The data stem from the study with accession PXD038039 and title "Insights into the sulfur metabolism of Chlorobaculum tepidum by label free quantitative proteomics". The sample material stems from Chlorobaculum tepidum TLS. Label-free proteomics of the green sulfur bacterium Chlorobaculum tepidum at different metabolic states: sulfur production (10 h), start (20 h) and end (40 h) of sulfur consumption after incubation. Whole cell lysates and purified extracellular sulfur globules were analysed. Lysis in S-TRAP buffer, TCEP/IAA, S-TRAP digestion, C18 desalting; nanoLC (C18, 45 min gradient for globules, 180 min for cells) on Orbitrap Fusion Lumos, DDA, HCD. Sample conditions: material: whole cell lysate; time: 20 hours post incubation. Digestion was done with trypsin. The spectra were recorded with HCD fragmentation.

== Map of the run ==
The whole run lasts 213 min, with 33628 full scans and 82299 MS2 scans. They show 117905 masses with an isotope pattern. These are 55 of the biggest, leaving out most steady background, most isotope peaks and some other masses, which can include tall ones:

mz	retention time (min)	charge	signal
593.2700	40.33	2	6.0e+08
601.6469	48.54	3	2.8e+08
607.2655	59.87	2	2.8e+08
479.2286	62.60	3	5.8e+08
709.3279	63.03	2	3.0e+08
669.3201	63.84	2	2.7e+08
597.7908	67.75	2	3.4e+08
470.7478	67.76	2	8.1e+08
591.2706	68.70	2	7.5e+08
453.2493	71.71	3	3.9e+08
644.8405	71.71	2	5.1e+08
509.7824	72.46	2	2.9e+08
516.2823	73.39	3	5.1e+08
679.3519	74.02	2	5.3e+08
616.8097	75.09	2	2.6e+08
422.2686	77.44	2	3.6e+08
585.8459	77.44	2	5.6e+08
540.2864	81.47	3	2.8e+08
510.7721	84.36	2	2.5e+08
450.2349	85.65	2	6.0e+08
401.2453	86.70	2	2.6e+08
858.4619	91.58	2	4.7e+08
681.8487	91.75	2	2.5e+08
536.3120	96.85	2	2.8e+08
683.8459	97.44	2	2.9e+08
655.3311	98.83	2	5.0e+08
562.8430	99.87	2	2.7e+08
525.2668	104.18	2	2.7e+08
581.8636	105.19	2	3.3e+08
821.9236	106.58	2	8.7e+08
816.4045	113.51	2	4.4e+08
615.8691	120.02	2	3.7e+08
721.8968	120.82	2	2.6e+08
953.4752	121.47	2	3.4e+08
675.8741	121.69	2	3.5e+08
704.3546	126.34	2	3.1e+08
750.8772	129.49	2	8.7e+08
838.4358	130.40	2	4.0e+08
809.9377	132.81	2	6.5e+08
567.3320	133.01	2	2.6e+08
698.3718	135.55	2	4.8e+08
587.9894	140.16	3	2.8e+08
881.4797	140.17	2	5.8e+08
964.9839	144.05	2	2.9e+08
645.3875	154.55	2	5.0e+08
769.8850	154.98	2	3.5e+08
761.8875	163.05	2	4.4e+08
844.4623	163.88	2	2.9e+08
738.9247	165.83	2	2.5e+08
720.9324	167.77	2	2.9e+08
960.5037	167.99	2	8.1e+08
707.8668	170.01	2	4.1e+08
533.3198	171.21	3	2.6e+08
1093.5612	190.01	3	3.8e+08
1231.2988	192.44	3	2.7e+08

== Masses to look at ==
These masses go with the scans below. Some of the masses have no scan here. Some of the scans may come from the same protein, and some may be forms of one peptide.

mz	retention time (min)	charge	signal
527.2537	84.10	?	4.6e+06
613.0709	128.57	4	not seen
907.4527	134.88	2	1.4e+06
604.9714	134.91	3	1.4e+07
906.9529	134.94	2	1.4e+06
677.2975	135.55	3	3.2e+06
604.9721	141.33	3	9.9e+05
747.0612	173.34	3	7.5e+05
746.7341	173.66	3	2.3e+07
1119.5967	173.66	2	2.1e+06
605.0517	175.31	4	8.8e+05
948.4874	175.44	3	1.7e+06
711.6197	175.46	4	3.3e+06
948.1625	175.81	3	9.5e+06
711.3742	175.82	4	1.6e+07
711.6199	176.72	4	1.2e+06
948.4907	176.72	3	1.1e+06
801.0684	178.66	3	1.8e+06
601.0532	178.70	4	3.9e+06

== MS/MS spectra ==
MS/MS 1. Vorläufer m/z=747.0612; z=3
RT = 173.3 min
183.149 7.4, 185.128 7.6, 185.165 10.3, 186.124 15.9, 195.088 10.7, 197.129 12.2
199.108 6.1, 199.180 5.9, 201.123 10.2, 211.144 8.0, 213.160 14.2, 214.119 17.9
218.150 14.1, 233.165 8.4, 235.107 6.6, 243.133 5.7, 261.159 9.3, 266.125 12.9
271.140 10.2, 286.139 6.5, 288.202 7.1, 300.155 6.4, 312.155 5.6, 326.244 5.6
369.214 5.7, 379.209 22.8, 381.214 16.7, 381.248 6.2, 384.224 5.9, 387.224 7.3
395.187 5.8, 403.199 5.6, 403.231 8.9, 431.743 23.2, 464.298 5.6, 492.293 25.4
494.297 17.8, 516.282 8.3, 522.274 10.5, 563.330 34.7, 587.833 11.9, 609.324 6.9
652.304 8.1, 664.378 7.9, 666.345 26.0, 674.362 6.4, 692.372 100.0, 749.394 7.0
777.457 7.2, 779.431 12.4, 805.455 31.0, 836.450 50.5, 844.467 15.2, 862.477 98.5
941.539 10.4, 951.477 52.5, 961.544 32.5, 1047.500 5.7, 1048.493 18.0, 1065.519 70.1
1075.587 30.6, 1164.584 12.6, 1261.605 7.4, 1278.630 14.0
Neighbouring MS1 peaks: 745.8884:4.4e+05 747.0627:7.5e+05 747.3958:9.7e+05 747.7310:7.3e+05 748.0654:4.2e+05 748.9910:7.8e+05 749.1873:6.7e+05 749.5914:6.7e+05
Best match: HGALLAELGVNVNN(deam)GLGDLYAK
Confidence in the match: confident, 99%
Next best: none close
What each peak is: 218.150 is y2; 381.214 is y3; 494.297 is y4; 609.324 is y5; 666.345 is y6; 779.431 is y7; 836.450 is y8; 951.477 is y9; 1065.519 is y10; 1164.584 is y11; 1278.630 is y12; 195.088 is b2; 266.125 is b3; 379.209 is b4; 492.293 is b5; 563.330 is b6; 692.372 is b7; 805.455 is b8; 403.231 is b8++; 862.477 is b9; 431.743 is b9++; 961.544 is b10; 1075.587 is b11; 587.833 is b12++; 201.123 is y2-NH3; 1047.500 is y10-H2O; 1048.493 is y10-NH3; 1261.605 is y12-NH3; 674.362 is b7-H2O; 844.467 is b9-H2O; 464.298 is a5; 664.378 is a7; 777.457 is a8; 185.128 is int. AL; 186.124 is int. VN-CO; 214.119 is int. VN; 235.107 is int. YA; 243.133 is int. EL; 271.140 is int. GVN; 286.139 is int. N(deam)GL; 300.155 is int. ELG; 384.224 is int. LGVN

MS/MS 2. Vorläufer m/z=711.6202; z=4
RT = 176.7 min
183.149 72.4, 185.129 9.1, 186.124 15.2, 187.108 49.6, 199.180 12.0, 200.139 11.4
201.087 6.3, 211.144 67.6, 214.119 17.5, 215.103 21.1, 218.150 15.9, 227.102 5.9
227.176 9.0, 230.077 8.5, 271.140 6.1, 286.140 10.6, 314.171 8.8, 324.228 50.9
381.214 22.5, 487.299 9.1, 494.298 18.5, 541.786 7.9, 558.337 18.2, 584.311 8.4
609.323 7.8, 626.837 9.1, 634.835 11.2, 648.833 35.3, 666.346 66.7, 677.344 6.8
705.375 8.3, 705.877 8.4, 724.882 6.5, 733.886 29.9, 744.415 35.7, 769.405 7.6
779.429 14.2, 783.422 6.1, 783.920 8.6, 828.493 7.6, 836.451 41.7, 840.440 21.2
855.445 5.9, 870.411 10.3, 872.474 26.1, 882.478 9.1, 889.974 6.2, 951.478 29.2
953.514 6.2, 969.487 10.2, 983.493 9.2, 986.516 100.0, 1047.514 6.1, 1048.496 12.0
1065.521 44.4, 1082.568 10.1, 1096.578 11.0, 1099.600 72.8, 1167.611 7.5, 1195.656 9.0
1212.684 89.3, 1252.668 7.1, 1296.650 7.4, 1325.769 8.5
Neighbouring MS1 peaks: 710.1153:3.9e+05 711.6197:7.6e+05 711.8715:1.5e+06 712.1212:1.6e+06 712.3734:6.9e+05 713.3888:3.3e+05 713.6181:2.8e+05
Compared with scan 1, the neutral mass is about 604.29 Da heavier. The peaks in common include that scan's y3, y4, y5, y6, y7, y8, y9 and y10. Shifted by that mass: that scan's b3 to 870.411 (b8 here), b4 to 983.493 (b9 here), b5 to 1096.578 (b10 here), b6 to 1167.611 (b11 here), b7 to 1296.650 (b12 here).
Best match: DVFDKHGALLAELGVNVNN(deam)GLGDLYAK
Confidence in the match: confident, 98%
Next best: none close
What each peak is: 218.150 is y2; 381.214 is y3; 494.298 is y4; 609.323 is y5; 666.346 is y6; 779.429 is y7; 836.451 is y8; 951.478 is y9; 1065.521 is y10; 215.103 is b2; 870.411 is b8; 983.493 is b9; 1096.578 is b10; 1167.611 is b11; 584.311 is b11++; 1296.650 is b12; 648.833 is b12++; 705.375 is b13++; 733.886 is b14++; 783.422 is b15++; 840.440 is b16++; 889.974 is b17++; 200.139 is y2-H2O; 1047.514 is y10-H2O; 1048.496 is y10-NH3; 724.882 is b14-H2O++; 187.108 is a2; 271.140 is int. GVN; 286.140 is int. N(deam)GL; 314.171 is int. LAE; 705.877 is b13++ 13C; 783.920 is b15++ 13C

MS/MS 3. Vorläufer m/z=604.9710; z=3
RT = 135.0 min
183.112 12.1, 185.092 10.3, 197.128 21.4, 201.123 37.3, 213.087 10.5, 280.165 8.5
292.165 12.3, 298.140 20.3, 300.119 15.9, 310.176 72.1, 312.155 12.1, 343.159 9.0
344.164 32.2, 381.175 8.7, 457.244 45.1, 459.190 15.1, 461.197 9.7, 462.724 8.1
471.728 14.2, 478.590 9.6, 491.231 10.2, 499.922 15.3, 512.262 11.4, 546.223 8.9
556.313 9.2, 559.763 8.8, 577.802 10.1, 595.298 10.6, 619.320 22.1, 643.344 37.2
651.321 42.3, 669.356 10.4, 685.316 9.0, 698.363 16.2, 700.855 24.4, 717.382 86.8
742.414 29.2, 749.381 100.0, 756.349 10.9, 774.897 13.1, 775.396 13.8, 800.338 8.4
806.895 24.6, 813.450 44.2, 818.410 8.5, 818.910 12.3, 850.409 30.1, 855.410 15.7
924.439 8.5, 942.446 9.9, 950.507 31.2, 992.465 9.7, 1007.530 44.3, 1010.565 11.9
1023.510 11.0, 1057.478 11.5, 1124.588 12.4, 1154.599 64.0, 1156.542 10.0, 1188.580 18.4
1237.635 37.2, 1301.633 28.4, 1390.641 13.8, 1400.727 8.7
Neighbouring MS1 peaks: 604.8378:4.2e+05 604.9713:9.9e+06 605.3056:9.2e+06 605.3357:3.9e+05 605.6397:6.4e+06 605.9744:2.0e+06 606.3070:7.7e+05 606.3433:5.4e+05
Best match: ISDPVM(ox)FGHAVSVFYK
Confidence in the match: confident, 99%
Next best: none close
What each peak is: 310.176 is y2; 457.244 is y3; 556.313 is y4; 643.344 is y5; 742.414 is y6; 813.450 is y7; 950.507 is y8; 1007.530 is y9; 1154.599 is y10; 577.802 is y10++; 1301.633 is y11; 651.321 is y11++; 700.855 is y12++; 749.381 is y13++; 499.922 is y13+++; 806.895 is y14++; 850.409 is y15++; 201.123 is b2; 292.165 is y2-H2O; 1237.635 is y11-CH4SO; 619.320 is y11-CH4SO++; 717.382 is y13-CH4SO++; 774.897 is y14-CH4SO++; 818.410 is y15-CH4SO++; 183.112 is b2-H2O; 298.140 is b3-H2O; 185.092 is int. DP-CO; 197.128 is int. PV; 213.087 is int. DP; 300.119 is int. SDP; 312.155 is int. DPV; 344.164 is int. PVM(ox); 459.190 is int. DPVM(ox); 491.231 is int. PVM(ox)F; 685.316 is int. PVM(ox)FGH; 775.396 is y14-CH4SO++ 13C; 818.910 is y15-CH4SO++ 13C

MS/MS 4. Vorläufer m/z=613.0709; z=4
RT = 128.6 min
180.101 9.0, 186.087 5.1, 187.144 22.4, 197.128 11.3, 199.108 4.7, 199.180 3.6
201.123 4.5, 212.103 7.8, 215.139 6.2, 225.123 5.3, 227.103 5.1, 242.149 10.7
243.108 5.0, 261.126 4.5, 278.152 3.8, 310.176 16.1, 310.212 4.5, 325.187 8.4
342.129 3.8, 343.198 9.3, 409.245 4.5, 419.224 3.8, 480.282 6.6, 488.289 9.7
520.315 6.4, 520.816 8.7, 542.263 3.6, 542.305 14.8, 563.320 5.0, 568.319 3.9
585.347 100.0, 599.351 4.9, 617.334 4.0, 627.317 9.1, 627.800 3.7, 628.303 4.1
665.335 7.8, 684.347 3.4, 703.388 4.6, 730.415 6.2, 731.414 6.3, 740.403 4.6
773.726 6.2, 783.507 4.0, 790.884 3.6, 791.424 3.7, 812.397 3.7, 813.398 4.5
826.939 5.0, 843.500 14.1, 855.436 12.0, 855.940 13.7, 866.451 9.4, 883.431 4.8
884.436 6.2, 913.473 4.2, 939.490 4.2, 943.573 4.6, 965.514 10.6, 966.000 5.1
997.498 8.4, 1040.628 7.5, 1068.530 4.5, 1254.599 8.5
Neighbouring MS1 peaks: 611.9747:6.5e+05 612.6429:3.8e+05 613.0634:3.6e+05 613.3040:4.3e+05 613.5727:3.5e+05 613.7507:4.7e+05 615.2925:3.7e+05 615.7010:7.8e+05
Best match: IQTLPEDKRAEIEADIM(ox)AVYK
Confidence in the match: confident, 99%
Next best: none close
What each peak is: 310.176 is y2; 409.245 is y3; 480.282 is y4; 627.317 is y5; 740.403 is y6; 855.436 is y7; 826.939 is y14++; 997.498 is y17++; 665.335 is y17+++; 242.149 is b2; 343.198 is b3; 563.320 is y5-CH4SO; 791.424 is y7-CH4SO; 225.123 is b2-NH3; 325.187 is b3-H2O; 342.129 is int. PED
Likely co-fragmented peptide: ANPVLLEPIMK/2 at m/z 612.86, with 186.087 is b2; 278.152 is y2; 488.289 is y4; 617.334 is y5; 730.415 is y6; 843.500 is y7

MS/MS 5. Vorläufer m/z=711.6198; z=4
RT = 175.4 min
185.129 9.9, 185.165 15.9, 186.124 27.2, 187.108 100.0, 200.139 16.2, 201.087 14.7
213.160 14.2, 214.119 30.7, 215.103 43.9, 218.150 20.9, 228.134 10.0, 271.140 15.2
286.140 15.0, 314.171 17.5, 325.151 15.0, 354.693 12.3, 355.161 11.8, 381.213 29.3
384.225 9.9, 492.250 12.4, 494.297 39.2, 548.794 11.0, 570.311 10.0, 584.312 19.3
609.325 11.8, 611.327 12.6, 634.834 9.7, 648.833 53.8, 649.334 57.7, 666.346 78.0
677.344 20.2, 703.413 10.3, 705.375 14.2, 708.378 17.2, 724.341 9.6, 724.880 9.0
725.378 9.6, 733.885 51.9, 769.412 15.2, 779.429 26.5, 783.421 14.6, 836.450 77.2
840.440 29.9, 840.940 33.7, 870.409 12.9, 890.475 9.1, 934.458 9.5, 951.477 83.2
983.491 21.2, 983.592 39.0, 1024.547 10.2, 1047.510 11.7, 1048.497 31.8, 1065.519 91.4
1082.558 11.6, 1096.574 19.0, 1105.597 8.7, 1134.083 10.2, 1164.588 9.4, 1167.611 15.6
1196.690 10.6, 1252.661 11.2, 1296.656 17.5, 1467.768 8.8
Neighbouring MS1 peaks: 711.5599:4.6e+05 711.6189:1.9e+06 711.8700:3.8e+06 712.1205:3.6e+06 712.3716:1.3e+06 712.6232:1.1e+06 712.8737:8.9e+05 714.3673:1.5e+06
The same precursor as scan 2. Shared peaks include scan 2's y3, y4, y5, y6, y7, y8, y9 and y10.
Best match: DVFDKHGALLAELGVNVNN(deam)GLGDLYAK
Confidence in the match: confident, 98%
Next best: none close
What each peak is: 218.150 is y2; 381.213 is y3; 494.297 is y4; 609.325 is y5; 666.346 is y6; 779.429 is y7; 836.450 is y8; 951.477 is y9; 1065.519 is y10; 1164.588 is y11; 215.103 is b2; 870.409 is b8; 983.491 is b9; 492.250 is b9++; 1096.574 is b10; 548.794 is b10++; 1167.611 is b11; 584.312 is b11++; 1296.656 is b12; 648.833 is b12++; 705.375 is b13++; 733.885 is b14++; 783.421 is b15++; 840.440 is b16++; 200.139 is y2-H2O; 934.458 is y9-NH3; 1047.510 is y10-H2O; 1048.497 is y10-NH3; 724.341 is b6-H2O; 724.880 is b14-H2O++; 725.378 is b14-NH3++; 187.108 is a2; 185.129 is int. AL; 186.124 is int. VN-CO; 201.087 is int. AE; 214.119 is int. VN; 228.134 is int. GLG; 271.140 is int. GVN; 286.140 is int. N(deam)GL; 314.171 is int. LAE; 384.225 is int. LGVN; 649.334 is b12++ 13C; 840.940 is b16++ 13C

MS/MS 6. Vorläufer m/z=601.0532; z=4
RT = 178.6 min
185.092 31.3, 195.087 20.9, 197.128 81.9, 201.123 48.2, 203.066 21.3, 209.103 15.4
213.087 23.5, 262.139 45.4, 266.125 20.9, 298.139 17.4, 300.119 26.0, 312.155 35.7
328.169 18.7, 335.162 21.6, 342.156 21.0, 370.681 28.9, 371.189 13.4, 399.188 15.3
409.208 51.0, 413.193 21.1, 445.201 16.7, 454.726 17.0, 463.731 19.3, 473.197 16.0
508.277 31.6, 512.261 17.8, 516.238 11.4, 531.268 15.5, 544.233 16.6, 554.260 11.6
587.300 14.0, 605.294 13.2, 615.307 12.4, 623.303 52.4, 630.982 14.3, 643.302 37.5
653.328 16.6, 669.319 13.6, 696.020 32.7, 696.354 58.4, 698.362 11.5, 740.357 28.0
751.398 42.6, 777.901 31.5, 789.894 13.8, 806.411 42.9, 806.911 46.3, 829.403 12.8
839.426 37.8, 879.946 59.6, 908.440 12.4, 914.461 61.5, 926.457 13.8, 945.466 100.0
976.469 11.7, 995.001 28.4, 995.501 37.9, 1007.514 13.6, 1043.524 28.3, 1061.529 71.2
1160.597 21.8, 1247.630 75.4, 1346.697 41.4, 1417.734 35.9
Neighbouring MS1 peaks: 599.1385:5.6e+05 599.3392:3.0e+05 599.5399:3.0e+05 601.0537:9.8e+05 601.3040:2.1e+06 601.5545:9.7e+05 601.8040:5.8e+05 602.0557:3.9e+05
Compared with scan 3, this peptide measures about 588.29 Da heavier. The peaks in common include that scan's b2. Moved by the same mass, divided by the ion's charge: that scan's y11++ to 945.466 (y16++ here), y12++ to 995.001 (y17++ here), y13++ to 1043.524 (y18++ here), y13+++ to 696.020 (y18+++ here).
Best match: ISDPVMFGHAVSVFYKDVFDK
Confidence in the match: confident, 99%
Next best: none close
What each peak is: 262.139 is y2; 409.208 is y3; 508.277 is y4; 623.303 is y5; 312.155 is y5++; 751.398 is y6; 914.461 is y7; 1061.529 is y8; 531.268 is y8++; 1160.597 is y9; 1247.630 is y10; 1346.697 is y11; 1417.734 is y12; 777.901 is y13++; 806.411 is y14++; 879.946 is y15++; 945.466 is y16++; 995.001 is y17++; 1043.524 is y18++; 696.020 is y18+++; 201.123 is b2; 605.294 is y5-H2O; 615.307 is y10-H2O++; 298.139 is b3-H2O; 185.092 is int. DP-CO; 195.087 is int. GH; 197.128 is int. PV; 203.066 is int. SD; 209.103 is int. HA; 213.087 is int. DP; 266.125 is int. GHA; 300.119 is int. SDP; 328.169 is int. PVM; 342.156 is int. FGH; 399.188 is int. SDPV; 413.193 is int. FGHA; 473.197 is int. MFGH; 554.260 is int. FYKD; 669.319 is int. PVMFGH; 696.354 is y18+++ 13C; 806.911 is y14++ 13C; 995.501 is y17++ 13C

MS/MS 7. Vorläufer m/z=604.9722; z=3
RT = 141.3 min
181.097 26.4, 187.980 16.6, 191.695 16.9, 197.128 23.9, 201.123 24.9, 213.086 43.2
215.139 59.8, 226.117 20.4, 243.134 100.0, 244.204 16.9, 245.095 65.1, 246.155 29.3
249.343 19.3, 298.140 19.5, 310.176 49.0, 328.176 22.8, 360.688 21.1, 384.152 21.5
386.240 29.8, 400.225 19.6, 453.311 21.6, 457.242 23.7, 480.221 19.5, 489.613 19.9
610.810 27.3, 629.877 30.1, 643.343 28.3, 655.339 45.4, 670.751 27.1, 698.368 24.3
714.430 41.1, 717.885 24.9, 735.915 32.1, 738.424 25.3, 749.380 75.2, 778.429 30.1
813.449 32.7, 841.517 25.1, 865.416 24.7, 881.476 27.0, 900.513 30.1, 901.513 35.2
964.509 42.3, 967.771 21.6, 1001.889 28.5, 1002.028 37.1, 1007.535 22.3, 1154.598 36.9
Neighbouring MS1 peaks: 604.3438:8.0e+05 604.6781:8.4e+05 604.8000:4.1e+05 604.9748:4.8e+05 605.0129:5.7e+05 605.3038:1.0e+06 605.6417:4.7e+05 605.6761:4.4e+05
The same precursor as scan 3, but 6 min later. Shared peaks include scan 3's b2, y2, y3, y5, y7, y9, y10 and y13++.
Best match: ISDPVM(ox)FGHAVSVFYK
Confidence in the match: confident, 99%
Next best: none close
What each peak is: 310.176 is y2; 457.242 is y3; 643.343 is y5; 813.449 is y7; 1007.535 is y9; 1154.598 is y10; 749.380 is y13++; 201.123 is b2; 298.140 is b3-H2O

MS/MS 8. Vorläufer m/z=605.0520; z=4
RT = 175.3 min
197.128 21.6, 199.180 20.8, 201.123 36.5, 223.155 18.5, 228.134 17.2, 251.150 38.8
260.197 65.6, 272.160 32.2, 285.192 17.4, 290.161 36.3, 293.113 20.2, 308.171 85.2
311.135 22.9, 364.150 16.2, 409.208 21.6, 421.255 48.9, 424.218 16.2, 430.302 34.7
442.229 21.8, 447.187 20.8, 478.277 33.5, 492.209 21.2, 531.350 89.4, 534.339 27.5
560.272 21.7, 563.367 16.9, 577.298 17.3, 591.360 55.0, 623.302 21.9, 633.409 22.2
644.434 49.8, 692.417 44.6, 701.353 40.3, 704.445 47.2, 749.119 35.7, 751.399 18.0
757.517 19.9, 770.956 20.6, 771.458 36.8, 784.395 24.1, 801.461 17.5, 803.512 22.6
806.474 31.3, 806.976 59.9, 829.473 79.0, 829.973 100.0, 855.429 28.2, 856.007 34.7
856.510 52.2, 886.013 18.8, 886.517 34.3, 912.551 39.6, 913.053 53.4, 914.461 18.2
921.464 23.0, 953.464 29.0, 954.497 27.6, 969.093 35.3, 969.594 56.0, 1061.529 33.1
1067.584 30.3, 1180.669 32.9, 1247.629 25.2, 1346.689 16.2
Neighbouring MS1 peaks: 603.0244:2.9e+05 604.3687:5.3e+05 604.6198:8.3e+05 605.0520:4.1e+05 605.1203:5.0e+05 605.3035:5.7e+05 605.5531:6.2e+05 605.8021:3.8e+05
Against scan 6, the neutral mass is about 16.00 Da heavier. Shared peaks include scan 6's b2, y3, y5, y6, y7, y8, y10 and y11. Shifted by that mass, divided by the ion's charge: that scan's y16++ to 953.464, y18+++ to 701.353.
Best match: ISDPVM(ox)FGHAVSVFYKDVFDK
Confidence in the match: probable, 90%
Next best: none close
What each peak is: 409.208 is y3; 623.302 is y5; 751.399 is y6; 914.461 is y7; 1061.529 is y8; 1247.629 is y10; 1346.689 is y11; 953.464 is y16++; 701.353 is y18+++; 201.123 is b2; 921.464 is y16-CH4SO++
Likely co-fragmented peptide: AVGIHLIVATQRPSVDIITGIIK/4 at m/z 604.37, with 228.134 is b3; 260.197 is y2; 430.302 is y4; 478.277 is b5; 531.350 is y5; 591.360 is b6; 644.434 is y6; 704.445 is b7; 757.517 is y7; 803.512 is b8

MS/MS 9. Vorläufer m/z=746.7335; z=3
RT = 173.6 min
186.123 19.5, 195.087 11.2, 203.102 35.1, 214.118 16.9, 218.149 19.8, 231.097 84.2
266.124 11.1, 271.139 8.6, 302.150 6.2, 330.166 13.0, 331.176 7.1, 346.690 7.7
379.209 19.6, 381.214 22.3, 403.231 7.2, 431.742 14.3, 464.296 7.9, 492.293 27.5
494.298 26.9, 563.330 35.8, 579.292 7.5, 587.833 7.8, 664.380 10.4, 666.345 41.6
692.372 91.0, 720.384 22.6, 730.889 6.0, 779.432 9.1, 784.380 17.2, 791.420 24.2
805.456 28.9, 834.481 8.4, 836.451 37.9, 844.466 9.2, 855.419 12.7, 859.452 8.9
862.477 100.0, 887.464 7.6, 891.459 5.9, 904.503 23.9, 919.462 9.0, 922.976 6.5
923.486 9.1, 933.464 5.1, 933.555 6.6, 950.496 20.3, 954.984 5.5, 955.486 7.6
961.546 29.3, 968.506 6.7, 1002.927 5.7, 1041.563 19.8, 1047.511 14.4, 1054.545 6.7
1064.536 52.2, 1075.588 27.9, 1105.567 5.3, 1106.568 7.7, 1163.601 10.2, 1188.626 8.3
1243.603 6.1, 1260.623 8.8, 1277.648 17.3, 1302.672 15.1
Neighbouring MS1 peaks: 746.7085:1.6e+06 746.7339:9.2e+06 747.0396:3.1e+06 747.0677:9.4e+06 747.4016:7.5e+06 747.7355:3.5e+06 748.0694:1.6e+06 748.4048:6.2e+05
Relative to scan 1, the neutral mass is about 0.98 Da lighter. Recurring here: scan 1's b11, b12++, y2, y3, y4, y6, y7 and y8. Moved by the same mass: that scan's y9 to 950.496, y10 to 1064.536, y11 to 1163.601, y12 to 1277.648.
Best match: HGALLAELGVNVNNGLGDLYAK
Confidence in the match: confident, 99%
Next best: none close
What each peak is: 218.149 is y2; 381.214 is y3; 494.298 is y4; 666.345 is y6; 779.432 is y7; 836.451 is y8; 950.496 is y9; 1064.536 is y10; 1163.601 is y11; 1277.648 is y12; 195.087 is b2; 266.124 is b3; 379.209 is b4; 492.293 is b5; 563.330 is b6; 692.372 is b7; 346.690 is b7++; 805.456 is b8; 403.231 is b8++; 862.477 is b9; 431.742 is b9++; 961.546 is b10; 1075.588 is b11; 587.833 is b12++; 933.464 is y9-NH3; 1047.511 is y10-NH3; 1260.623 is y12-NH3; 844.466 is b9-H2O; 464.296 is a5; 664.380 is a7; 834.481 is a9; 933.555 is a10; 186.123 is int. VN-CO; 214.118 is int. VN; 271.139 is int. GVN

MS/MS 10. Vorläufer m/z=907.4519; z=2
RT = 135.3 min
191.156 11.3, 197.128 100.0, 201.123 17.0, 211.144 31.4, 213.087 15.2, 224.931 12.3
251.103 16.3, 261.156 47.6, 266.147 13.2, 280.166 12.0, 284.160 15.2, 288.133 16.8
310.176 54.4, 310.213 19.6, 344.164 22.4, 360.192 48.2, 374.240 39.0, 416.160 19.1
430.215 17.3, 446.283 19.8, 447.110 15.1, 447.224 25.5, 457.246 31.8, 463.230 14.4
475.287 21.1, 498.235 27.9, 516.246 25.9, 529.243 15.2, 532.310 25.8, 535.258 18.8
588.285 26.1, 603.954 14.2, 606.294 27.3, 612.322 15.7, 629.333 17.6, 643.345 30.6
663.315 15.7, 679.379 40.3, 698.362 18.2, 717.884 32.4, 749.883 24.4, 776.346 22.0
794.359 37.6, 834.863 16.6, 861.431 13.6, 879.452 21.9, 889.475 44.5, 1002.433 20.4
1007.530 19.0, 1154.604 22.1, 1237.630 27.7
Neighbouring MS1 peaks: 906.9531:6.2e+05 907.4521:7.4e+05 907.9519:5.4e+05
Best match: ISDPVM(ox)FGHAVSVFYK at M+1
Confidence in the match: likely, 75%
Next best: none close
What each peak is: 310.176 is y2; 457.246 is y3; 643.345 is y5; 1007.530 is y9; 1154.604 is y10; 201.123 is b2; 1237.630 is y11-CH4SO

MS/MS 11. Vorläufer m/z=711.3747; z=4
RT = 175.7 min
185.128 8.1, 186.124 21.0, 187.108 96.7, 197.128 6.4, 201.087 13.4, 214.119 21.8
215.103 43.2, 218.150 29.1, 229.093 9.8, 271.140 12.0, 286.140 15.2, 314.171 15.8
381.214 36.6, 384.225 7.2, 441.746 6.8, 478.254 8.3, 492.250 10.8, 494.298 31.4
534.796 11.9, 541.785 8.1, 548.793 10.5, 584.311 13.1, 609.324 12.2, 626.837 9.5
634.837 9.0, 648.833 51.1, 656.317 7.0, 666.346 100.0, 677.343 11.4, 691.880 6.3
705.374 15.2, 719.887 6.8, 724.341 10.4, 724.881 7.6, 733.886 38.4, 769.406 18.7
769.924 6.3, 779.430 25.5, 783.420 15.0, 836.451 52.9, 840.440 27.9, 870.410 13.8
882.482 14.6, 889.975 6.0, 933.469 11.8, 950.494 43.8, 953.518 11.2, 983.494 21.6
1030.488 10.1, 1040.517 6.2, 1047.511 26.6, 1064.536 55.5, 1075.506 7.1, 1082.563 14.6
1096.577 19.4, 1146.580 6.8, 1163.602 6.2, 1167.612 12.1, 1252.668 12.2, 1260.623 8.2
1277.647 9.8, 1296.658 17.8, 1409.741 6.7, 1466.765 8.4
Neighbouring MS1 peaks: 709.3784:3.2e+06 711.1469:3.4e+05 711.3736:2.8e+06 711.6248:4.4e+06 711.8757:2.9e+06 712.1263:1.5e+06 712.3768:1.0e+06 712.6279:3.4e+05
Against scan 5, this peptide measures about 0.98 Da lighter. The peaks in common include scan 5's b16++, y2, y3, y4, y5, y6, y7 and y8. Moved by the same mass: scan 5's y9 to 950.494, y10 to 1064.536, y11 to 1163.602.
Best match: DVFDKHGALLAELGVNVNNGLGDLYAK
Confidence in the match: confident, 99%
Next best: none close
What each peak is: 218.150 is y2; 381.214 is y3; 494.298 is y4; 609.324 is y5; 666.346 is y6; 779.430 is y7; 836.451 is y8; 950.494 is y9; 1064.536 is y10; 1163.602 is y11; 1277.647 is y12; 215.103 is b2; 870.410 is b8; 983.494 is b9; 492.250 is b9++; 1096.577 is b10; 548.793 is b10++; 1167.612 is b11; 584.311 is b11++; 1296.658 is b12; 648.833 is b12++; 1409.741 is b13; 705.374 is b13++; 1466.765 is b14; 733.886 is b14++; 783.420 is b15++; 840.440 is b16++; 889.975 is b17++; 933.469 is y9-NH3; 1047.511 is y10-NH3; 1146.580 is y11-NH3; 1260.623 is y12-NH3; 724.341 is b6-H2O; 724.881 is b14-H2O++; 187.108 is a2; 185.128 is int. AL; 186.124 is int. VN-CO; 201.087 is int. AE; 214.119 is int. VN; 229.093 is int. NN; 271.140 is int. GVN; 286.140 is int. LGD; 314.171 is int. LAE; 384.225 is int. LGVN

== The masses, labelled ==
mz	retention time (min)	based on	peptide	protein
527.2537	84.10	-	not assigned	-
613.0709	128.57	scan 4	IQTLPEDKRAEIEADIM(ox)AVYK	icd
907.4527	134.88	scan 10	ISDPVM(ox)FGHAVSVFYK at M+1 (uncertain)	icd, if the peptide is right
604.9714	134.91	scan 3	ISDPVM(ox)FGHAVSVFYK	icd
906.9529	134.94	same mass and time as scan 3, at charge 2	ISDPVM(ox)FGHAVSVFYK	icd
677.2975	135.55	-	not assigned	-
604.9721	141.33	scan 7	ISDPVM(ox)FGHAVSVFYK	icd
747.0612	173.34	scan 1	HGALLAELGVNVNN(deam)GLGDLYAK	icd
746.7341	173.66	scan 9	HGALLAELGVNVNNGLGDLYAK	icd
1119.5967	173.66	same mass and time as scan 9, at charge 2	HGALLAELGVNVNNGLGDLYAK	icd
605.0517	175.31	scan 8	ISDPVM(ox)FGHAVSVFYKDVFDK	icd
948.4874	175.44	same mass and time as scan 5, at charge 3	DVFDKHGALLAELGVNVNN(deam)GLGDLYAK	icd
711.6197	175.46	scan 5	DVFDKHGALLAELGVNVNN(deam)GLGDLYAK	icd
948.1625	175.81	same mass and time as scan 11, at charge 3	DVFDKHGALLAELGVNVNNGLGDLYAK	icd
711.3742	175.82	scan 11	DVFDKHGALLAELGVNVNNGLGDLYAK	icd
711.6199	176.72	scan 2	DVFDKHGALLAELGVNVNN(deam)GLGDLYAK	icd
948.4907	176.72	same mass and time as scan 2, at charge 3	DVFDKHGALLAELGVNVNN(deam)GLGDLYAK	icd
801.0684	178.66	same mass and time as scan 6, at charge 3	ISDPVMFGHAVSVFYKDVFDK	icd
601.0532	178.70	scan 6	ISDPVMFGHAVSVFYKDVFDK	icd

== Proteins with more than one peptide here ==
- Scans 1, 2, 3, 4, 5, 6, 7, 8, 9 and 11: 5 peptides of Isocitrate dehydrogenase [NADP] (icd, Q8KFH5). These scans cover residues 262-325 of its 741 residues. Scan 10 may belong here too.